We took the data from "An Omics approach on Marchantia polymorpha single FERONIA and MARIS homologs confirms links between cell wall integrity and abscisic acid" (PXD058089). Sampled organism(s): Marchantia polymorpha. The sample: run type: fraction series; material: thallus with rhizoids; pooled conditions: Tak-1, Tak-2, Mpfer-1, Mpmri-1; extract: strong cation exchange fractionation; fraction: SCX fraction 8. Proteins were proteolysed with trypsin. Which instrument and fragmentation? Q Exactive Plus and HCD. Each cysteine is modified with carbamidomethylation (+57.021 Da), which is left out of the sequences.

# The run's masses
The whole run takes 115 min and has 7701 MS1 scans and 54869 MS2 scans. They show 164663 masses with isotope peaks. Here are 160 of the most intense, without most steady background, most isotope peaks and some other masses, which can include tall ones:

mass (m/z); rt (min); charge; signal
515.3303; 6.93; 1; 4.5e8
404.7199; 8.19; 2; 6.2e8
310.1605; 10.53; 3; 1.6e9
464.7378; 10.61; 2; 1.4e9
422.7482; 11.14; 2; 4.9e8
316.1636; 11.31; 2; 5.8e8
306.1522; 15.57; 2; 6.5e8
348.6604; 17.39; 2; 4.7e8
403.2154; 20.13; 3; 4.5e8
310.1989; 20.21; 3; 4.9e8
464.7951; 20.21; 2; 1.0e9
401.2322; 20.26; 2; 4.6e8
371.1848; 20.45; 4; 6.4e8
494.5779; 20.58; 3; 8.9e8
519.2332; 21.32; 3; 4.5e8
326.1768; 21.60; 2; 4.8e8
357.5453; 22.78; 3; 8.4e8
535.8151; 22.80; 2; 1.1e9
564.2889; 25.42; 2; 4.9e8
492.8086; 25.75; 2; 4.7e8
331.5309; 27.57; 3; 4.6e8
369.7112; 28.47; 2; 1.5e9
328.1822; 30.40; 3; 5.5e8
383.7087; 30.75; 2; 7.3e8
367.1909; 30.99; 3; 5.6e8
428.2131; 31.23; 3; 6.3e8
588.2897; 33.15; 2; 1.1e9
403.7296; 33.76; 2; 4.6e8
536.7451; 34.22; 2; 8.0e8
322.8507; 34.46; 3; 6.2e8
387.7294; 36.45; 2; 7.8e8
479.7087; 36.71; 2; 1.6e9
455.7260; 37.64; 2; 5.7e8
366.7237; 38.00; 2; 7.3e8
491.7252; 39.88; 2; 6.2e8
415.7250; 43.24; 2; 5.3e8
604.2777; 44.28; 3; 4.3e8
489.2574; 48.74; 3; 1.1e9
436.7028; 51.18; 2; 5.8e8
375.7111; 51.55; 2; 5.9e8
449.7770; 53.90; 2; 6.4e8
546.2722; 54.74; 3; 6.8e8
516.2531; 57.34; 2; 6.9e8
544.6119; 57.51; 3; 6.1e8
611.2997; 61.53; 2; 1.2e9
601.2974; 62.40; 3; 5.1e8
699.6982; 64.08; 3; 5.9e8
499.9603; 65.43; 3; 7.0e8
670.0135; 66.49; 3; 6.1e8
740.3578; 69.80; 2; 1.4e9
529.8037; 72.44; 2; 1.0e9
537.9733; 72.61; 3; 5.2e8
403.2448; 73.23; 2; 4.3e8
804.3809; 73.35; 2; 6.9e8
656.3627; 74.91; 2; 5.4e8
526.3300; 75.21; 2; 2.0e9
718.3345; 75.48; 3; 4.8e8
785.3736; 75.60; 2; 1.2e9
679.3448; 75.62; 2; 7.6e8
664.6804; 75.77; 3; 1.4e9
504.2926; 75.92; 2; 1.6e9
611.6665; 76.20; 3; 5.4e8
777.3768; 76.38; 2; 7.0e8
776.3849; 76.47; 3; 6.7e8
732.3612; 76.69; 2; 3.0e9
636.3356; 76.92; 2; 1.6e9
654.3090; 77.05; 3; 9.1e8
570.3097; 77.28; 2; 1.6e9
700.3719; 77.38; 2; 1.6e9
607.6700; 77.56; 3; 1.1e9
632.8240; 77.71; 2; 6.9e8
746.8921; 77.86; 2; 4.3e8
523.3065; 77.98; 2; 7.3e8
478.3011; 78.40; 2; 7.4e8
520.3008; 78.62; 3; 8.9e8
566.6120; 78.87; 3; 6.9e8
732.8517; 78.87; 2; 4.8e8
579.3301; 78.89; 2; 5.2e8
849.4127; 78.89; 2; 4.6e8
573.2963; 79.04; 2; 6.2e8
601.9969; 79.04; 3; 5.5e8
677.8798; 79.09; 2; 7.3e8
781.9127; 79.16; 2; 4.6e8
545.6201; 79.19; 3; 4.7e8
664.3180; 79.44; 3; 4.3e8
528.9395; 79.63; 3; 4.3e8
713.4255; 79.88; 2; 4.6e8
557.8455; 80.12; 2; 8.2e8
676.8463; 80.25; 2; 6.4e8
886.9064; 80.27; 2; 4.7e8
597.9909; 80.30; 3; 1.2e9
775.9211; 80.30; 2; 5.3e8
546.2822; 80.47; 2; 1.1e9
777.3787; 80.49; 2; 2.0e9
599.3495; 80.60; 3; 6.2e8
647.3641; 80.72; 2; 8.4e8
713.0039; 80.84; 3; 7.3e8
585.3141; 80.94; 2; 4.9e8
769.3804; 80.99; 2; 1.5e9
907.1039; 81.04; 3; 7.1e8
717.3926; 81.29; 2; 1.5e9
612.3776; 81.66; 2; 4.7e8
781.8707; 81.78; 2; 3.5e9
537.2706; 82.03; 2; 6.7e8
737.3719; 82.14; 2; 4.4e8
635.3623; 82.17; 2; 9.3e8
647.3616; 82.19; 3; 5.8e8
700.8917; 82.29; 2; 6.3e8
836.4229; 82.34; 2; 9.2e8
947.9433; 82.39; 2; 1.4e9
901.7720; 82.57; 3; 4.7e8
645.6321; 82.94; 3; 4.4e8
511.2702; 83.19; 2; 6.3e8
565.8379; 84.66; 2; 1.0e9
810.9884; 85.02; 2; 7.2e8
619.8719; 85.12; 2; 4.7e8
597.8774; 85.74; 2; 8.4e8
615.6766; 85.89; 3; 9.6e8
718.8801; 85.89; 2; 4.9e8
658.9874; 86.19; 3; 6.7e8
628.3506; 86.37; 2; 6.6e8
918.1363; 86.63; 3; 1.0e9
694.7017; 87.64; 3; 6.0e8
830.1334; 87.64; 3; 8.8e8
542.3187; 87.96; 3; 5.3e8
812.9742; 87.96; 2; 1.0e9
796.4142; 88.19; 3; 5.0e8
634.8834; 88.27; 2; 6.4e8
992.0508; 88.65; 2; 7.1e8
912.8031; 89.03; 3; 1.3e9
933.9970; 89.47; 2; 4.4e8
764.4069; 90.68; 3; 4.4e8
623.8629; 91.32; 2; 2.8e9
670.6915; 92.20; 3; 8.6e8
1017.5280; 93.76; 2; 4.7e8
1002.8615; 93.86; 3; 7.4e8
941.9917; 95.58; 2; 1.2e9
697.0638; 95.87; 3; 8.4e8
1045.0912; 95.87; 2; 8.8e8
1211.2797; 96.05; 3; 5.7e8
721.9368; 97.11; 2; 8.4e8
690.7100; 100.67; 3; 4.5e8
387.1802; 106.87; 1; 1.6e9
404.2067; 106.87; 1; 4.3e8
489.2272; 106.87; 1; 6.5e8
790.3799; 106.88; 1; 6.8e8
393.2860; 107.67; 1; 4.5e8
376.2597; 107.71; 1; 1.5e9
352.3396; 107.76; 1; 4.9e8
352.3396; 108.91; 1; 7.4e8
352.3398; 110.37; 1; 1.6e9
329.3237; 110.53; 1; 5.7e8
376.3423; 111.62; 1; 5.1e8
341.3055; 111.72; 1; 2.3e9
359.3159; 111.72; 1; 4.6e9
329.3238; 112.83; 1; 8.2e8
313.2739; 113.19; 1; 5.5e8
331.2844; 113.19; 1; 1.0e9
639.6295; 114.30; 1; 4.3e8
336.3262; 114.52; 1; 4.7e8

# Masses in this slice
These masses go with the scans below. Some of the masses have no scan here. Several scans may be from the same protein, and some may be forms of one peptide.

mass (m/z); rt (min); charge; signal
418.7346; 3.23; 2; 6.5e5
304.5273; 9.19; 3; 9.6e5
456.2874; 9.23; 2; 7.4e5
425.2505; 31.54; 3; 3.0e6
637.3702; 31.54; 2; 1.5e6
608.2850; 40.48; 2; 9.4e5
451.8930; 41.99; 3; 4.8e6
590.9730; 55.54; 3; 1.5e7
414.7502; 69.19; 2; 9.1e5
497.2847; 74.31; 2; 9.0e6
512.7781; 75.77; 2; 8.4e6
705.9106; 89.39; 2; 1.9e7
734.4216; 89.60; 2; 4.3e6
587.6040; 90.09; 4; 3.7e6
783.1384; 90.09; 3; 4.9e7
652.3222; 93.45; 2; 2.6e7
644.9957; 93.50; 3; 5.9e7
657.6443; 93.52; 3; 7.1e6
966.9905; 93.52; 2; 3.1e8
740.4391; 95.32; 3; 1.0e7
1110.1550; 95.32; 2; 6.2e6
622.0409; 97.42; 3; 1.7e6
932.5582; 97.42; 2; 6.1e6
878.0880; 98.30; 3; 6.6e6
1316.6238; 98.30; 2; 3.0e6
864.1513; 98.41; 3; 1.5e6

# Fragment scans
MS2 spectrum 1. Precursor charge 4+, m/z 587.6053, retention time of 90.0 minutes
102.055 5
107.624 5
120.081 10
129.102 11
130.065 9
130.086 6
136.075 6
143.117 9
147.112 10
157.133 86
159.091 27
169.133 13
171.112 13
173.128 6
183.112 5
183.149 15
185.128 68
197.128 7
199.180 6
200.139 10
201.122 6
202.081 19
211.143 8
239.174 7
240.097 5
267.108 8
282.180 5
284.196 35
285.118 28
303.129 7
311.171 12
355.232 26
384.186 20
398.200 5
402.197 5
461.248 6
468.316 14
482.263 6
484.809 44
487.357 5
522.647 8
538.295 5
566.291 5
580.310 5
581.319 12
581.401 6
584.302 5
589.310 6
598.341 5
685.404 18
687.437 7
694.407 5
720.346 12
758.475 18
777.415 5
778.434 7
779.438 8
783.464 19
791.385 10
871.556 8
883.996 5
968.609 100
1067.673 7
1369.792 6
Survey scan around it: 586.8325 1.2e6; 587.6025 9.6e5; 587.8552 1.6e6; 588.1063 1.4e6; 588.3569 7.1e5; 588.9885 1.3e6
Call: AIVAIISNPVNSTVPIAAEVLKK
How sure: confident, 99%
Close rivals: nothing close
From: Malate dehydrogenase (AXG93_3384s1160, A0A176WH29)
Peak labels: immonium E (102.06), y1-18 (129.10), y1-17 (130.09), internal VA-28 (143.12), y1 (147.11), a2 (157.13), internal PV-28 (169.13), internal VA (171.11), internal IS-28 (173.13), internal IS-18 (183.11), internal PI-28 (183.15), b2 (185.13), internal PV (197.13), internal IS (201.12), internal SN (202.08), internal PI (211.14), internal PIA (282.18), b3 (284.20), internal NST-18 (285.12), internal NST (303.13), internal NPV (311.17), b4 (355.23), internal SNPV (398.20), internal VNST (402.20), b5 (468.32), y9(2+) (484.81), y4 (487.36), y15(3+) (522.65), b6 (581.40), y13(2+) (685.40), y6 (687.44), y7 (758.48), y15(2+) (783.46), y8 (871.56), y17(2+) (884.00), y9 (968.61), y10 (1067.67), y13 (1369.79)

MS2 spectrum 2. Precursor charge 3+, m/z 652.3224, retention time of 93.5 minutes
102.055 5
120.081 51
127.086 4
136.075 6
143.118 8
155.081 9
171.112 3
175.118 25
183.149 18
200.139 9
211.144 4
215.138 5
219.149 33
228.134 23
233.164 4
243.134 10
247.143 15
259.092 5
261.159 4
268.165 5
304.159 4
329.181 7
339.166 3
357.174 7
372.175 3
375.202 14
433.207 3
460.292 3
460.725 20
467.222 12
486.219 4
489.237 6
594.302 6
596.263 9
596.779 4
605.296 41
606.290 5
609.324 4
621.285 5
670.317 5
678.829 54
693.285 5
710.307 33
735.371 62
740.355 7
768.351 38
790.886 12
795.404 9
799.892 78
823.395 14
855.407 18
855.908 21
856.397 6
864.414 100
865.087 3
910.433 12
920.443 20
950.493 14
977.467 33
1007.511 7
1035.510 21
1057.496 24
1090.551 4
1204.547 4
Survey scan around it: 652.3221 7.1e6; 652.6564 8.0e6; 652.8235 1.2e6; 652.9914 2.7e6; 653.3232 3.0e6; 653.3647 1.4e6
Call: no confident match

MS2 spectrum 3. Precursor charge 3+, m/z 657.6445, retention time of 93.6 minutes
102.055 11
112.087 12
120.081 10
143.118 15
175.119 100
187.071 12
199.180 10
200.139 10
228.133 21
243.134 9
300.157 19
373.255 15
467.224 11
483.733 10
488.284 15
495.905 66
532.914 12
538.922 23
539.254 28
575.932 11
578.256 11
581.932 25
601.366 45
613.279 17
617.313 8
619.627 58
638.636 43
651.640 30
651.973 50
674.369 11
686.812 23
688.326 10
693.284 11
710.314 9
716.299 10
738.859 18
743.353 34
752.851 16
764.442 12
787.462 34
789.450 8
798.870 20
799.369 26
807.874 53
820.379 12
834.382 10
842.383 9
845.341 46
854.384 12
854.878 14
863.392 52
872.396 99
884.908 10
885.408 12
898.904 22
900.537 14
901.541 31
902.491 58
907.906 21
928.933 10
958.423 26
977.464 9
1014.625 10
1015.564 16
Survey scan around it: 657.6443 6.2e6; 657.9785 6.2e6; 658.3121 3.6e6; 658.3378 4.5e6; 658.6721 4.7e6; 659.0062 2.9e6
Call: none found

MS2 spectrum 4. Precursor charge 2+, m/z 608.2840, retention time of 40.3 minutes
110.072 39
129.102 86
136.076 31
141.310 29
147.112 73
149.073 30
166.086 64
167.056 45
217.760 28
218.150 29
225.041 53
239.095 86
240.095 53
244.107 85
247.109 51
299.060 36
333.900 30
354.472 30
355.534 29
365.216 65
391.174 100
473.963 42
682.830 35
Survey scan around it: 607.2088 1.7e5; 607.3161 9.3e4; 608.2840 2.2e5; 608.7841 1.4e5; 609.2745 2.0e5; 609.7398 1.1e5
Call: unidentified

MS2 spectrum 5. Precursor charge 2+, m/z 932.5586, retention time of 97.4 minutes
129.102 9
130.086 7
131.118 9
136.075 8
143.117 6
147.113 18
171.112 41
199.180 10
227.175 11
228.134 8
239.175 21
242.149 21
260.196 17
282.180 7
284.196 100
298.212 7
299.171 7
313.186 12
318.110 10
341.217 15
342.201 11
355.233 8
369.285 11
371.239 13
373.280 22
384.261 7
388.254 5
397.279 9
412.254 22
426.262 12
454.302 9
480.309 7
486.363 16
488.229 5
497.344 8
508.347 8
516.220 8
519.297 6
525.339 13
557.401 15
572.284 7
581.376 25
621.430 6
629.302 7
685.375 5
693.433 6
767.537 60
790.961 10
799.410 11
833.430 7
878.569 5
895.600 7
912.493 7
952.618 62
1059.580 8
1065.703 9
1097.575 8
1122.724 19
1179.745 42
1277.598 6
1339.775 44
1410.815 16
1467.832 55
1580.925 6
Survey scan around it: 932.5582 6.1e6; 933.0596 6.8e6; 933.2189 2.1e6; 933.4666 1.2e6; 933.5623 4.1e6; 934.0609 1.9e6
Call: VALLGACGGIGQPLALLLK
How sure: confident, 99%
Close rivals: nothing close
From: Malate dehydrogenase (AXG93_3384s1160, A0A176WH29)
Peak labels: y1-18 (129.10), y1-17 (130.09), a2 (143.12), y1 (147.11), b2 (171.11), internal LL-28 (199.18), internal LL (227.18), internal GGI (228.13), internal LGA (242.15), y2 (260.20), internal PLA (282.18), b3 (284.20), internal ALL (298.21), internal IGQ (299.17), internal ALLG (355.23), a4 (369.29), y3 (373.28), b4 (397.28), b5 (454.30), y4 (486.36), a6 (497.34), internal PLALL (508.35), b6 (525.34), y5 (557.40), internal PLALLL (621.43), b7 (685.38), y7 (767.54), y16(2+) (790.96), b9 (799.41), y8-17 (878.57), y8 (895.60), b10 (912.49), y9 (952.62), y10 (1065.70), b12 (1097.58), y11 (1122.72), y12 (1179.75), y13 (1339.78), y14 (1410.82), y15 (1467.83), y16 (1580.93)

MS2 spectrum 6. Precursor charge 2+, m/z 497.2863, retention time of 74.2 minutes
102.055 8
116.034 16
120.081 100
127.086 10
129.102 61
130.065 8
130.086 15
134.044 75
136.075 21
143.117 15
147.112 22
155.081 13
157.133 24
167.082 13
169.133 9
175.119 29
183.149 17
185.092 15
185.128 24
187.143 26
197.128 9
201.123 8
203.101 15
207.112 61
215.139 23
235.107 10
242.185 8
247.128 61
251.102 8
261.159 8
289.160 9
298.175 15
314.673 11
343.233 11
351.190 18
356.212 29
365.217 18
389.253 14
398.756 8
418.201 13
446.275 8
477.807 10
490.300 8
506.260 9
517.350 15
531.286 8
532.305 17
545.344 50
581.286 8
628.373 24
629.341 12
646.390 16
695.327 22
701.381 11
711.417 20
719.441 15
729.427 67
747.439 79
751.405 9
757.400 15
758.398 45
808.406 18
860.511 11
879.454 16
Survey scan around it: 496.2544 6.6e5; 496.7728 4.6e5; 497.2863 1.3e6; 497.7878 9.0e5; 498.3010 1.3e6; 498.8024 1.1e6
Call: KLFGVTTLD
How sure: confident, 99%
Close rivals: nothing close
From: Malate dehydrogenase (AXG93_3384s1160, A0A176WH29)
Peak labels: y1-18 (116.03), immonium F (120.08), y1 (134.04), b2 (242.19), y2 (247.13), b7-18(2+) (365.22), b3 (389.25), b4 (446.28), a5 (517.35), b5 (545.34), b6 (646.39), a7 (719.44), b7-18 (729.43), b7 (747.44)

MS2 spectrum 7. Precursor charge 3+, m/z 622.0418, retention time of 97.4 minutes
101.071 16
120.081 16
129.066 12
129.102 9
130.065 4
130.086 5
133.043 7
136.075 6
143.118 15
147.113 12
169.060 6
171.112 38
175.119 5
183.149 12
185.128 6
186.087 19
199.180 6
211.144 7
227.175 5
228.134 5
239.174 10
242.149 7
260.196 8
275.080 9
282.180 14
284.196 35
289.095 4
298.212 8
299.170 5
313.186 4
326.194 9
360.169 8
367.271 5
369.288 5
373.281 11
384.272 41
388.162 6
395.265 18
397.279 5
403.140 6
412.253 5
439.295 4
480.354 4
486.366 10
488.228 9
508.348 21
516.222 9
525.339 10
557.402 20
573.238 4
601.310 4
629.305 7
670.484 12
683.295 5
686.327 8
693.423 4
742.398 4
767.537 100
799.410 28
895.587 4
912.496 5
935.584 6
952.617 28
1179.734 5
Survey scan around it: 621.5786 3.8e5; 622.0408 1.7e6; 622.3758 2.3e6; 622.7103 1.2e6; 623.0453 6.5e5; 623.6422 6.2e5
The same neutral mass as scan 5, at another charge and at about the same time. Recurring here: scan 5's y1, y2, y3, y4, y5, y7, y9 and y12.
Call: VALLGACGGIGQPLALLLK
How sure: confident, 99%
Close rivals: nothing close
From: Malate dehydrogenase (AXG93_3384s1160, A0A176WH29)
Peak labels: immonium Q (101.07), internal GA (129.07), y1-18 (129.10), y1-17 (130.09), immonium C(cam) (133.04), a2 (143.12), y1 (147.11), b2 (171.11), internal PL-28 (183.15), internal AL (185.13), internal GQ (186.09), internal LL-28 (199.18), internal PL (211.14), internal LL (227.18), internal GGI (228.13), internal LGA (242.15), y2 (260.20), internal CGG (275.08), internal PLA (282.18), b3 (284.20), internal GAC (289.10), internal ALL (298.21), internal IGQ (299.17), a4 (369.29), y3 (373.28), y7(2+) (384.27), internal CGGI (388.16), internal PLAL (395.27), b4 (397.28), y4 (486.37), internal PLALL (508.35), b6 (525.34), y5 (557.40), y6 (670.48), y7 (767.54), b9 (799.41), b10 (912.50), y9-17 (935.58), y9 (952.62), y12 (1179.73)

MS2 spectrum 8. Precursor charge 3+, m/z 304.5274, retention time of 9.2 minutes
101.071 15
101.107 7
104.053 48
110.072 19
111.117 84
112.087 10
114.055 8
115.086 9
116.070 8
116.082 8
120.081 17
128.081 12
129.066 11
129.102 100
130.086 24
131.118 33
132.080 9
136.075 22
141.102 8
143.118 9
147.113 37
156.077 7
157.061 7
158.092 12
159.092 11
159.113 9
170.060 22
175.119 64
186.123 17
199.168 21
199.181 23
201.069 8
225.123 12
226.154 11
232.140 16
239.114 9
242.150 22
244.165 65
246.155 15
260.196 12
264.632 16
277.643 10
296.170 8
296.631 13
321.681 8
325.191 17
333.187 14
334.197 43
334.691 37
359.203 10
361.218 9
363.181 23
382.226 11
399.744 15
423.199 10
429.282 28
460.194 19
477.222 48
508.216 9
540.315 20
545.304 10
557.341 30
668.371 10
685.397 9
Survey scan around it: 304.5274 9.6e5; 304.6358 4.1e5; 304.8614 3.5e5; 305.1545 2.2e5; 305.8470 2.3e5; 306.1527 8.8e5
Call: LLQQGKPK
How sure: confident, 99%
Close rivals: nothing close
From: Sulfate/thiosulfate import ATP-binding protein CysA (cysA, P10091)
Peak labels: immonium Q (101.07), immonium K (101.11), y1-18 (129.10), y1-17 (130.09), y1 (147.11), a2 (199.18), y2-18 (226.15), y2 (244.17), y6-17(2+) (334.69), y7(2+) (399.74), y4 (429.28), b5 (540.32), y5 (557.34), y6-17 (668.37), y6 (685.40)

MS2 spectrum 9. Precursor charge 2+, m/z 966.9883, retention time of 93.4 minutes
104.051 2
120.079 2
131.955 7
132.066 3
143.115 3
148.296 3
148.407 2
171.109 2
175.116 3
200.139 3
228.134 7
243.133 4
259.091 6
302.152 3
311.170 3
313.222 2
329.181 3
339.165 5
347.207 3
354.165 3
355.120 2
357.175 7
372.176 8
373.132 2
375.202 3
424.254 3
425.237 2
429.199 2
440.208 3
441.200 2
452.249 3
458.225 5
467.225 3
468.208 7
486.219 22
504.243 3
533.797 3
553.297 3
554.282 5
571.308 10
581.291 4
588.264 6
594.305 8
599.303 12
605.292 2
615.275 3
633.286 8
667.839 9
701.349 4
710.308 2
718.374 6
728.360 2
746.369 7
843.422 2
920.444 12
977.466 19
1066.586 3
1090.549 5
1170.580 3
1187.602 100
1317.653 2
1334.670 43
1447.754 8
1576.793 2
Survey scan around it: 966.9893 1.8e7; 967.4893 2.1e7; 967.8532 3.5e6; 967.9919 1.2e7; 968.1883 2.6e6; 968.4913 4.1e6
Call: GGIEEIFPLGPLNEYER
How sure: confident, 99%
Close rivals: nothing close
From: Malate dehydrogenase (AXG93_3384s1160, A0A176WH29)
Peak labels: immonium F (120.08), y1 (175.12), a3 (200.14), b3 (228.13), internal IE (243.13), internal EE (259.09), a4 (329.18), b4-18 (339.17), internal IEE-18 (354.17), b4 (357.18), internal IEE (372.18), internal GIEE (429.20), a5 (458.23), y3 (467.23), b5-18 (468.21), b5 (486.22), a6 (571.31), b6-18 (581.29), y10(2+) (594.31), b6 (599.30), y11(2+) (667.84), y5 (710.31), a7 (718.37), b7-18 (728.36), b7 (746.37), b8 (843.42), y7 (920.44), y8 (977.47), y9 (1090.55), y10-17 (1170.58), y10 (1187.60), y11-17 (1317.65), y11 (1334.67), y12 (1447.75), y13 (1576.79)

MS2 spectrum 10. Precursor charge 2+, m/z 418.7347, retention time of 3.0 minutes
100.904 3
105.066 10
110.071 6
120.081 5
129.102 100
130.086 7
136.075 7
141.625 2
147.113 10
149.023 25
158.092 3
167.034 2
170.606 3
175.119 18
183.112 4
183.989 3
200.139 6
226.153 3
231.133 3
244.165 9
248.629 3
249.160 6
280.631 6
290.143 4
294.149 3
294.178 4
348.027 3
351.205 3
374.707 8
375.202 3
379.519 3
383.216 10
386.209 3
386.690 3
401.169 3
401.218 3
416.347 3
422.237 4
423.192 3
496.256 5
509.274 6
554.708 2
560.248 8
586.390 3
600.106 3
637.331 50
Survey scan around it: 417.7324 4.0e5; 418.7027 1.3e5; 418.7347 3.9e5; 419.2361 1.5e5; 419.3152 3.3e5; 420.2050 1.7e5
Call: AKGASAGFK
How sure: confident, 98%
Close rivals: nothing close
From: Malate dehydrogenase (AXG93_3384s1160, A0A176WH29)
Peak labels: immonium F (120.08), y1-18 (129.10), y1-17 (130.09), y1 (147.11), b2-17 (183.11), b2 (200.14), y2 (294.18), y3 (351.21), y8-17(2+) (374.71), y8(2+) (383.22), y4 (422.24), y5 (509.27), y7 (637.33)

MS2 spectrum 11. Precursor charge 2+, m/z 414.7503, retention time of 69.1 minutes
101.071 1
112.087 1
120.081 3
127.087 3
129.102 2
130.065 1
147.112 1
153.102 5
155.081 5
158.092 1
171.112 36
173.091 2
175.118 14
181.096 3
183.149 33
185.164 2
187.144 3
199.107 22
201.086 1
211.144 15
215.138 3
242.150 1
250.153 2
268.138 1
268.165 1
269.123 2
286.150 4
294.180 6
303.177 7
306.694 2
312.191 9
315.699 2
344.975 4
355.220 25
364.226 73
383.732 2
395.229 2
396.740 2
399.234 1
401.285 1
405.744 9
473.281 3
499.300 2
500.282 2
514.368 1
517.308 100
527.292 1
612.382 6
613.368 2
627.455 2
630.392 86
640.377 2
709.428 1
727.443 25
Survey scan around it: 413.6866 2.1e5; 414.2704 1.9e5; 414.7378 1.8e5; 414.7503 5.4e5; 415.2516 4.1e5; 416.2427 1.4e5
Call: no reliable match

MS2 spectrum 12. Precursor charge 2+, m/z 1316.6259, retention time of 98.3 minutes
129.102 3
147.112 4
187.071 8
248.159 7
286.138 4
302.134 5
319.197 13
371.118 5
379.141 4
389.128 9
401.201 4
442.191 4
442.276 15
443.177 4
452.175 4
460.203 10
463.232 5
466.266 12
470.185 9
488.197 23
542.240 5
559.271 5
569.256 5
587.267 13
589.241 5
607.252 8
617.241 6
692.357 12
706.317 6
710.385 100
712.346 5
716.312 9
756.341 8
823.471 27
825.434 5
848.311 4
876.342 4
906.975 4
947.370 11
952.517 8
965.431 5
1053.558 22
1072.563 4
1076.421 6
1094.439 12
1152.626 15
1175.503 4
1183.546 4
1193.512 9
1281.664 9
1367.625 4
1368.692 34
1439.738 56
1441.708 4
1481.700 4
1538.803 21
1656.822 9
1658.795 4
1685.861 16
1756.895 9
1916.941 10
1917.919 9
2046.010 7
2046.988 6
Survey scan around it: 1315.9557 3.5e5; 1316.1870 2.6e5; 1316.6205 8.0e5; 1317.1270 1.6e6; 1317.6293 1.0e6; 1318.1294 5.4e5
Call: GESDVVECAFVASEVTELPFFATK
How sure: confident, 99%
Close rivals: nothing close
From: Malate dehydrogenase (AXG93_3384s1160, A0A176WH29)
Peak labels: y1-18 (129.10), y1 (147.11), b2 (187.07), y2 (248.16), internal SDV (302.13), y3 (319.20), b4-18 (371.12), internal CAF (379.14), b4 (389.13), internal SDVV (401.20), a5 (460.20), internal PFFA (463.23), y4 (466.27), b5-18 (470.19), b5 (488.20), a6 (559.27), b6-18 (569.26), b6 (587.27), y6 (710.39), b7 (716.31), y7 (823.47), b8 (876.34), b9 (947.37), y8 (952.52), y9 (1053.56), b10-18 (1076.42), b10 (1094.44), y10 (1152.63), b11-18 (1175.50), b11 (1193.51), y11 (1281.66), y12 (1368.69), y13 (1439.74), y14 (1538.80), y15 (1685.86), y16 (1756.90), y17 (1916.94), y18 (2046.01)

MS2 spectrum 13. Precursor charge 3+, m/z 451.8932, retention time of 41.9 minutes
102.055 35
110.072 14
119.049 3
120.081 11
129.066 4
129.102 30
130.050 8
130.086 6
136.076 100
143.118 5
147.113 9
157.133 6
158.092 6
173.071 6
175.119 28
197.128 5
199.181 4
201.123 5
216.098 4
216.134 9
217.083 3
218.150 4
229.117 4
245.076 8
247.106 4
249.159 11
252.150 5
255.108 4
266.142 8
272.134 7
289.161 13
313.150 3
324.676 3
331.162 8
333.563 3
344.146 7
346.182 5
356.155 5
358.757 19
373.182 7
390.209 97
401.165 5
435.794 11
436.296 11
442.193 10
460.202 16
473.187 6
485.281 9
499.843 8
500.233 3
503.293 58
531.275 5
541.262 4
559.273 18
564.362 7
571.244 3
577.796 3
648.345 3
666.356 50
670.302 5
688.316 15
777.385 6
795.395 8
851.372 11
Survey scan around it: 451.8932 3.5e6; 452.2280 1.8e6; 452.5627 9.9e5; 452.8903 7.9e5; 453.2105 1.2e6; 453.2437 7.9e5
Call: SKDEVEYLTNR
How sure: confident, 99%
Close rivals: nothing close
From: Malate dehydrogenase (AXG93_3384s1160, A0A176WH29)
Peak labels: immonium E (102.06), immonium Y (136.08), y1-17 (158.09), y1 (175.12), internal EV-28 (201.12), internal TN (216.10), b2 (216.13), internal DE-28 (217.08), internal EV (229.12), internal DE (245.08), y4(2+) (252.15), y2-17 (272.13), y2 (289.16), b3-18 (313.15), y5-18(2+) (324.68), b3 (331.16), internal DEV (344.15), y3-17 (373.18), y3 (390.21), b4-18 (442.19), b4 (460.20), internal DEVE (473.19), y4-18 (485.28), y4 (503.29), a5 (531.28), b5-18 (541.26), b5 (559.27), y5-18 (648.35), y5 (666.36), b6-18 (670.30), b6 (688.32), y6-18 (777.39), y6 (795.40), b7 (851.37)

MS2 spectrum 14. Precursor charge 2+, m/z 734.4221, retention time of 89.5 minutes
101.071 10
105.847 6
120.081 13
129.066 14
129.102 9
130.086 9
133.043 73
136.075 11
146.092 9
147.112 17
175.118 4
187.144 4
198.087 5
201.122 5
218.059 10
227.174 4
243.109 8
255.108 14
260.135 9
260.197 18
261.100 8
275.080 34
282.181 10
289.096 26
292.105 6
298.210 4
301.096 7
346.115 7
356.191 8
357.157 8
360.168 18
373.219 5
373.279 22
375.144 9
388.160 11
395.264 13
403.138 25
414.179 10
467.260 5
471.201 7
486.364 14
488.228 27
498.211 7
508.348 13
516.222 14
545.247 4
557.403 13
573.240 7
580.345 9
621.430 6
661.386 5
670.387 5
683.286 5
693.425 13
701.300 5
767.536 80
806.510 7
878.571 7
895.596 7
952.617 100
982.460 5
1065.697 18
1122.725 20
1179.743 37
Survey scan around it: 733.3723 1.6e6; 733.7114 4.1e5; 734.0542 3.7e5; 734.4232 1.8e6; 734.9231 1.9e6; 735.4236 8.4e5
Against scan 5, the neutral mass is about 396.27 Da lighter. Shared peaks include that scan's y4, y5, y7, y8, y9, y10, y11 and y12. Moved by the same mass: scan 5's b6 to 129.07 (b2 here), b7 to 289.10 (b3 here), b9 to 403.14 (b5 here), b10 to 516.22 (b6 here), b12 to 701.30 (b8 here).
Call: GACGGIGQPLALLLK
How sure: confident, 99%
Close rivals: nothing close
From: Malate dehydrogenase (AXG93_3384s1160, A0A176WH29)
Peak labels: a2 (101.07), b2 (129.07), y1-18 (129.10), y1-17 (130.09), immonium C(cam) (133.04), y1 (147.11), internal CG (218.06), internal LL (227.17), y2 (260.20), a3 (261.10), internal CGG (275.08), internal PLA (282.18), b3 (289.10), internal LAL (298.21), b4 (346.12), internal GIGQ (356.19), y3 (373.28), a5 (375.14), internal CGGI (388.16), internal PLAL (395.26), b5 (403.14), y4 (486.36), a6 (488.23), b6-18 (498.21), internal PLALL (508.35), b6 (516.22), a7 (545.25), y5 (557.40), b7 (573.24), internal PLALLL (621.43), y13(2+) (670.39), b8-18 (683.29), b8 (701.30), y7 (767.54), y8-17 (878.57), y8 (895.60), y9 (952.62), y10 (1065.70), y11 (1122.73), y12 (1179.74)

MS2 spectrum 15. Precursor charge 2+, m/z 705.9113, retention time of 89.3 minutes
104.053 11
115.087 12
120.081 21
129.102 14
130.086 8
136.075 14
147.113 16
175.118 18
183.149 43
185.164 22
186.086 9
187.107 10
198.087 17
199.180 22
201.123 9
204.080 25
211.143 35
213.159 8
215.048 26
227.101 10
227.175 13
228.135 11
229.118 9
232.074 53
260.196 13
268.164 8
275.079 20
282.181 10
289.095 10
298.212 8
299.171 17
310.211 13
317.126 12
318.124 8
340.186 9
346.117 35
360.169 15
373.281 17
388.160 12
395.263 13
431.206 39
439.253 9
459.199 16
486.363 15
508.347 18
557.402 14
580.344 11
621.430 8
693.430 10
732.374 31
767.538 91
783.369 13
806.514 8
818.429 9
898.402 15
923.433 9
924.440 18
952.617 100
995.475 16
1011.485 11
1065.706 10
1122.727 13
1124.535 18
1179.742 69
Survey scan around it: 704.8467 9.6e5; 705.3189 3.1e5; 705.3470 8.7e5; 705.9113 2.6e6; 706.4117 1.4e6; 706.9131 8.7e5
Against scan 14, the neutral mass is about 57.02 Da lighter. Shared peaks include that scan's y3, y4, y5, y7, y9, y10, y11 and y12. Moved by the same mass: that scan's b3 to 232.07 (b2 here), b4 to 289.10 (b3 here), b5 to 346.12 (b4 here), b6 to 459.20 (b5 here).
Call: ACGGIGQPLALLLK
How sure: confident, 99%
Close rivals: nothing close
From: Malate dehydrogenase (AXG93_3384s1160, A0A176WH29)
Peak labels: y1-18 (129.10), y1-17 (130.09), y1 (147.11), internal PL-28 (183.15), internal GQ (186.09), internal LL-28 (199.18), a2 (204.08), internal PL (211.14), internal LL (227.18), internal GGI (228.14), b2 (232.07), y2 (260.20), internal CGG (275.08), internal PLA (282.18), b3 (289.10), internal LAL (298.21), internal IGQ (299.17), a4 (318.12), b4 (346.12), y3 (373.28), internal PLAL (395.26), a5 (431.21), b5 (459.20), y4 (486.36), internal PLALL (508.35), y5 (557.40), internal PLALLL (621.43), y7 (767.54), y9 (952.62), y10 (1065.71), y11 (1122.73), y12 (1179.74)

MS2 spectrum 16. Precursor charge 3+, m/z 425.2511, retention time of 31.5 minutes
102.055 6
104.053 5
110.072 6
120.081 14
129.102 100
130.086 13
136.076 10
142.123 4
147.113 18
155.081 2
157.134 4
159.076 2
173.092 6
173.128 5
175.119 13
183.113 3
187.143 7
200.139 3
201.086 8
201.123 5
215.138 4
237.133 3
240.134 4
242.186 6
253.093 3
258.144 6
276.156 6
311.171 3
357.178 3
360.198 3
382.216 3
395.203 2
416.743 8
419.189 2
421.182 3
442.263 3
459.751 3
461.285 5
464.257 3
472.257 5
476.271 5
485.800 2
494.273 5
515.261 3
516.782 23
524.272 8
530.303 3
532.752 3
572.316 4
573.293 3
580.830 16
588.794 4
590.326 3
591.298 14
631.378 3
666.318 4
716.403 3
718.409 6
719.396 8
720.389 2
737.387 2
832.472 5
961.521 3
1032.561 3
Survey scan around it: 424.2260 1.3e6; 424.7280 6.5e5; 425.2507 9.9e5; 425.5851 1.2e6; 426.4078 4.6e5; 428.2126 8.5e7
Call: LKAELKDSIEK
How sure: confident, 99%
Close rivals: nothing close
From: Malate dehydrogenase (AXG93_3384s1160, A0A176WH29)
Peak labels: immonium E (102.06), y1-18 (129.10), y1-17 (130.09), y1 (147.11), b2 (242.19), y2-18 (258.14), y2 (276.16), y6(2+) (360.20), y7(2+) (416.74), b4 (442.26), y8-18(2+) (472.26), y4 (476.27), y9(2+) (516.78), y10-17(2+) (572.32), y5-18 (573.29), y10(2+) (580.83), y5 (591.30), y6 (719.40), y7 (832.47), y8 (961.52), y9 (1032.56)

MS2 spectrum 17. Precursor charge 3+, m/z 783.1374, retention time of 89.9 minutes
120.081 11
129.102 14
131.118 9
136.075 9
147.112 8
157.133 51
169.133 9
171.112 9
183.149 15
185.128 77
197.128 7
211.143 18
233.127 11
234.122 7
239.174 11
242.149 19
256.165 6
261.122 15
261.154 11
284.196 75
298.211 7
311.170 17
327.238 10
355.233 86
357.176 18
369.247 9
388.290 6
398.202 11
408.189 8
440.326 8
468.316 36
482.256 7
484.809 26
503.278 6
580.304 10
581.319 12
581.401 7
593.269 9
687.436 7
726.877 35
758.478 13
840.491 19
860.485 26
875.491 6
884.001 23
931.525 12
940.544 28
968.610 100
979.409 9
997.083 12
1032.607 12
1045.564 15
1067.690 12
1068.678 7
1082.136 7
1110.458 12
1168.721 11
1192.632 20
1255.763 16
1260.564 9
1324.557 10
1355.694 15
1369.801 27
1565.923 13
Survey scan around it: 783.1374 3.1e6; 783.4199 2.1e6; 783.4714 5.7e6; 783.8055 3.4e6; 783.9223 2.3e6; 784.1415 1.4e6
Same neutral mass as scan 1, at another charge and at about the same time. Shared peaks include scan 1's b6, y1, y6, y7, y9, y9(2+), y13 and y17(2+).
Call: AIVAIISNPVNSTVPIAAEVLKK
How sure: confident, 99%
Close rivals: nothing close
From: Malate dehydrogenase (AXG93_3384s1160, A0A176WH29)
Peak labels: y1-18 (129.10), y1 (147.11), a2 (157.13), internal PV-28 (169.13), internal VA (171.11), internal PI-28 (183.15), b2 (185.13), internal PV (197.13), internal PI (211.14), internal IAA (256.17), b3 (284.20), internal AII (298.21), internal NPV (311.17), a4 (327.24), b4 (355.23), y3 (388.29), internal SNPV (398.20), b5 (468.32), internal PIAAE (482.26), y9(2+) (484.81), b6 (581.40), y6 (687.44), y7 (758.48), y16(2+) (840.49), y17-17(2+) (875.49), y17(2+) (884.00), y18(2+) (940.54), y9 (968.61), y19(2+) (997.08), y20(2+) (1032.61), y21(2+) (1082.14), y11 (1168.72), y12 (1255.76), y13 (1369.80), y15 (1565.92)

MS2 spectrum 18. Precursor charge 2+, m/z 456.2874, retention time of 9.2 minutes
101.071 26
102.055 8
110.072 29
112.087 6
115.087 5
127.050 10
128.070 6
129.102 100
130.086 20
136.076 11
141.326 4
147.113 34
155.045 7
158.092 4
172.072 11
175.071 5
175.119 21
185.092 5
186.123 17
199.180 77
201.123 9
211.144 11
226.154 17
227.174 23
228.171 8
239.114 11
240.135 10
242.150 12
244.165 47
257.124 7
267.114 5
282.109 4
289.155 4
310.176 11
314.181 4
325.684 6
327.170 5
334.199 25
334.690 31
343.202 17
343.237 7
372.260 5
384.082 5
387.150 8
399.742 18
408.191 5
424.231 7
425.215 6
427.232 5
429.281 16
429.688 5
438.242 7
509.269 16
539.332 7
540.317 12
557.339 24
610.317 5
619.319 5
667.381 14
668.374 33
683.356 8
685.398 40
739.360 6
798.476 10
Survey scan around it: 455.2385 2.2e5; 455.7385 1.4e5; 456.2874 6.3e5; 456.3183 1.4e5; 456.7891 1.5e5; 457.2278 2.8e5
Same neutral mass as scan 8, in a different charge state and at about the same time. The peaks in common include scan 8's b5, y1, y2, y4, y5, y6 and y7(2+).
Call: LLQQGKPK
How sure: confident, 99%
Close rivals: nothing close
From: Sulfate/thiosulfate import ATP-binding protein CysA (cysA, P10091)
Peak labels: immonium Q (101.07), y1-18 (129.10), y1-17 (130.09), y1 (147.11), internal GK (186.12), a2 (199.18), y2-18 (226.15), b2 (227.17), internal LQ (242.15), y2 (244.17), internal QQ (257.12), internal QGK (314.18), y6-17(2+) (334.69), y6(2+) (343.20), y3 (372.26), y7(2+) (399.74), internal LQQG (427.23), y4 (429.28), b5 (540.32), y5 (557.34), y6-17 (668.37), y6 (685.40), y7 (798.48)

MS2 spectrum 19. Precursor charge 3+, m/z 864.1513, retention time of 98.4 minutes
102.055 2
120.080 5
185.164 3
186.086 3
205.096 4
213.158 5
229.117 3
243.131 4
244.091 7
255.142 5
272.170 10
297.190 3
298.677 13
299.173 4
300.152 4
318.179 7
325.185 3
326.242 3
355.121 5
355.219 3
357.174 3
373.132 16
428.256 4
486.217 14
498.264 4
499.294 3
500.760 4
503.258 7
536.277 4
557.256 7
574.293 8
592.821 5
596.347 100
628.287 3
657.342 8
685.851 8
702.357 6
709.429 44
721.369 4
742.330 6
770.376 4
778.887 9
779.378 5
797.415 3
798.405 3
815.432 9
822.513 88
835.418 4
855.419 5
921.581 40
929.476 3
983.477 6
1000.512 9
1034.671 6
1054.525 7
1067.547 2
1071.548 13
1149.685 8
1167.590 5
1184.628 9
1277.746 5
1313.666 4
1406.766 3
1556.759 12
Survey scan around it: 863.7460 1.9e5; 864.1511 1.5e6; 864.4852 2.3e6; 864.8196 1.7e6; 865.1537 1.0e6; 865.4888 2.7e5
Call: GFLGQAQLNAALEGADLVIIPAGVPR
How sure: confident, 99%
Close rivals: nothing close
From: Malate dehydrogenase (AXG93_3384s1160, A0A176WH29)
Peak labels: immonium E (102.06), immonium F (120.08), internal LV-28 (185.16), internal GQ (186.09), b2 (205.10), internal LV (213.16), internal DL (229.12), internal LE (243.13), internal GAD (244.09), y2-17 (255.14), y2 (272.17), y6(2+) (298.68), internal LEG (300.15), b3 (318.18), internal PAGV (325.19), internal LVI (326.24), y7(2+) (355.22), internal GADL (357.17), internal EGAD (373.13), y4 (428.26), y5 (499.29), b5 (503.26), b6 (574.29), y6 (596.35), b7 (702.36), y7 (709.43), b8-18 (797.42), b8-17 (798.41), b8 (815.43), y8 (822.51), y9 (921.58), b9 (929.48), b10-17 (983.48), b10 (1000.51), y10 (1034.67), b11-17 (1054.53), b11 (1071.55), y11 (1149.69), b12 (1184.63), y13 (1277.75), b13 (1313.67), b16 (1556.76)

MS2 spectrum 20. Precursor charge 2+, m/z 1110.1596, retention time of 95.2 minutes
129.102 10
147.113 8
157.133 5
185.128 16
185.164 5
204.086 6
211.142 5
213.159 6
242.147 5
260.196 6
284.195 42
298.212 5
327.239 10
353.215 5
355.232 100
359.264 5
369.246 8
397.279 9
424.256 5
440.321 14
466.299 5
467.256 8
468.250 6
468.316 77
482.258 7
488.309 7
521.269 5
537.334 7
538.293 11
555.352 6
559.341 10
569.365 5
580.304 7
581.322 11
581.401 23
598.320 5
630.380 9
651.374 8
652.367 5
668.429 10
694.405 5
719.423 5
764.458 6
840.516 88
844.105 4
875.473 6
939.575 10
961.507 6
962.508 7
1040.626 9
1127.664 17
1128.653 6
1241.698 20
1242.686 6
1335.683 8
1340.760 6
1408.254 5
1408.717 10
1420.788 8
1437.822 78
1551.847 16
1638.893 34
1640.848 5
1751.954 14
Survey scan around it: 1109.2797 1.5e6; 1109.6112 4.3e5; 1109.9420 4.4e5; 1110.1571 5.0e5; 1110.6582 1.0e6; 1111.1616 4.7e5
Relative to scan 17, the neutral mass is about 128.09 Da lighter. The peaks in common include scan 17's b2, b3, b4, b5, b6 and y1. Shifted by that mass: scan 17's y3 to 260.20 (y2 here), y6 to 559.34 (y5 here), y7 to 630.38 (y6 here), y9 to 840.52 (y8 here), y11 to 1040.63 (y10 here).
Call: AIVAIISNPVNSTVPIAAEVLK
How sure: confident, 99%
Close rivals: nothing close
From: Malate dehydrogenase (AXG93_3384s1160, A0A176WH29)
Peak labels: y1-18 (129.10), y1 (147.11), a2 (157.13), b2 (185.13), internal IV-28 (185.16), internal PI (211.14), internal IV (213.16), y2 (260.20), b3 (284.20), internal AII (298.21), a4 (327.24), internal PIAA (353.22), b4 (355.23), y3 (359.26), internal IVAI (397.28), a5 (440.32), b5 (468.32), internal PIAAE (482.26), y4 (488.31), y5 (559.34), internal PIAAEV (581.32), b6 (581.40), internal PVNSTV (598.32), y6 (630.38), b7 (668.43), y14(2+) (719.42), b8-18 (764.46), y8 (840.52), y9 (939.58), y10 (1040.63), y11 (1127.66), y12 (1241.70), y13 (1340.76), y14-17 (1420.79), y14 (1437.82), y15 (1551.85), y16 (1638.89)

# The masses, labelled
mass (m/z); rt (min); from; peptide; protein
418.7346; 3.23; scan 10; AKGASAGFK; Malate dehydrogenase (A0A176WH29)
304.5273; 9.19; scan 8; LLQQGKPK; cysA
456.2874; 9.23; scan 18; LLQQGKPK; cysA
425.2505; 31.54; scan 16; LKAELKDSIEK; Malate dehydrogenase (A0A176WH29)
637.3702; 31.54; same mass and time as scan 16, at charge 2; LKAELKDSIEK; Malate dehydrogenase (A0A176WH29)
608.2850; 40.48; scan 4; unknown; -
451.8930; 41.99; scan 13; SKDEVEYLTNR; Malate dehydrogenase (A0A176WH29)
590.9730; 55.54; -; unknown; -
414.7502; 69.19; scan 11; unknown; -
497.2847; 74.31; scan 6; KLFGVTTLD; Malate dehydrogenase (A0A176WH29)
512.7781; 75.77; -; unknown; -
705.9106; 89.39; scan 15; ACGGIGQPLALLLK; Malate dehydrogenase (A0A176WH29)
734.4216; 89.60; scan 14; GACGGIGQPLALLLK; Malate dehydrogenase (A0A176WH29)
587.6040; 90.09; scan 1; AIVAIISNPVNSTVPIAAEVLKK; Malate dehydrogenase (A0A176WH29)
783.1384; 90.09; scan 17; AIVAIISNPVNSTVPIAAEVLKK; Malate dehydrogenase (A0A176WH29)
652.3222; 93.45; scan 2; unknown; -
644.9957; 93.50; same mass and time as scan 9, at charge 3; GGIEEIFPLGPLNEYER; Malate dehydrogenase (A0A176WH29)
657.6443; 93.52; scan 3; unknown; -
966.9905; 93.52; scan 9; GGIEEIFPLGPLNEYER; Malate dehydrogenase (A0A176WH29)
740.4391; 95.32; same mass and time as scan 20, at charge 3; AIVAIISNPVNSTVPIAAEVLK; Malate dehydrogenase (A0A176WH29)
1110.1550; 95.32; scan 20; AIVAIISNPVNSTVPIAAEVLK; Malate dehydrogenase (A0A176WH29)
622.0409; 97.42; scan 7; VALLGACGGIGQPLALLLK; Malate dehydrogenase (A0A176WH29)
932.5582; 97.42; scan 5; VALLGACGGIGQPLALLLK; Malate dehydrogenase (A0A176WH29)
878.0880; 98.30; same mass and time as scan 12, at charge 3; GESDVVECAFVASEVTELPFFATK; Malate dehydrogenase (A0A176WH29)
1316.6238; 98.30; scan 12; GESDVVECAFVASEVTELPFFATK; Malate dehydrogenase (A0A176WH29)
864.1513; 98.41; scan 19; GFLGQAQLNAALEGADLVIIPAGVPR; Malate dehydrogenase (A0A176WH29)

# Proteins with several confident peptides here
- Scans 1, 5, 6, 7, 9, 10, 12, 13, 14, 15, 16, 17, 19 and 20: 12 peptides of Malate dehydrogenase (AXG93_3384s1160, A0A176WH29). These scans cover residues 32-59, 93-118, 149-171, 179-187, 233-243, 282-305, 311-327 and 333-343 of its 353 residues.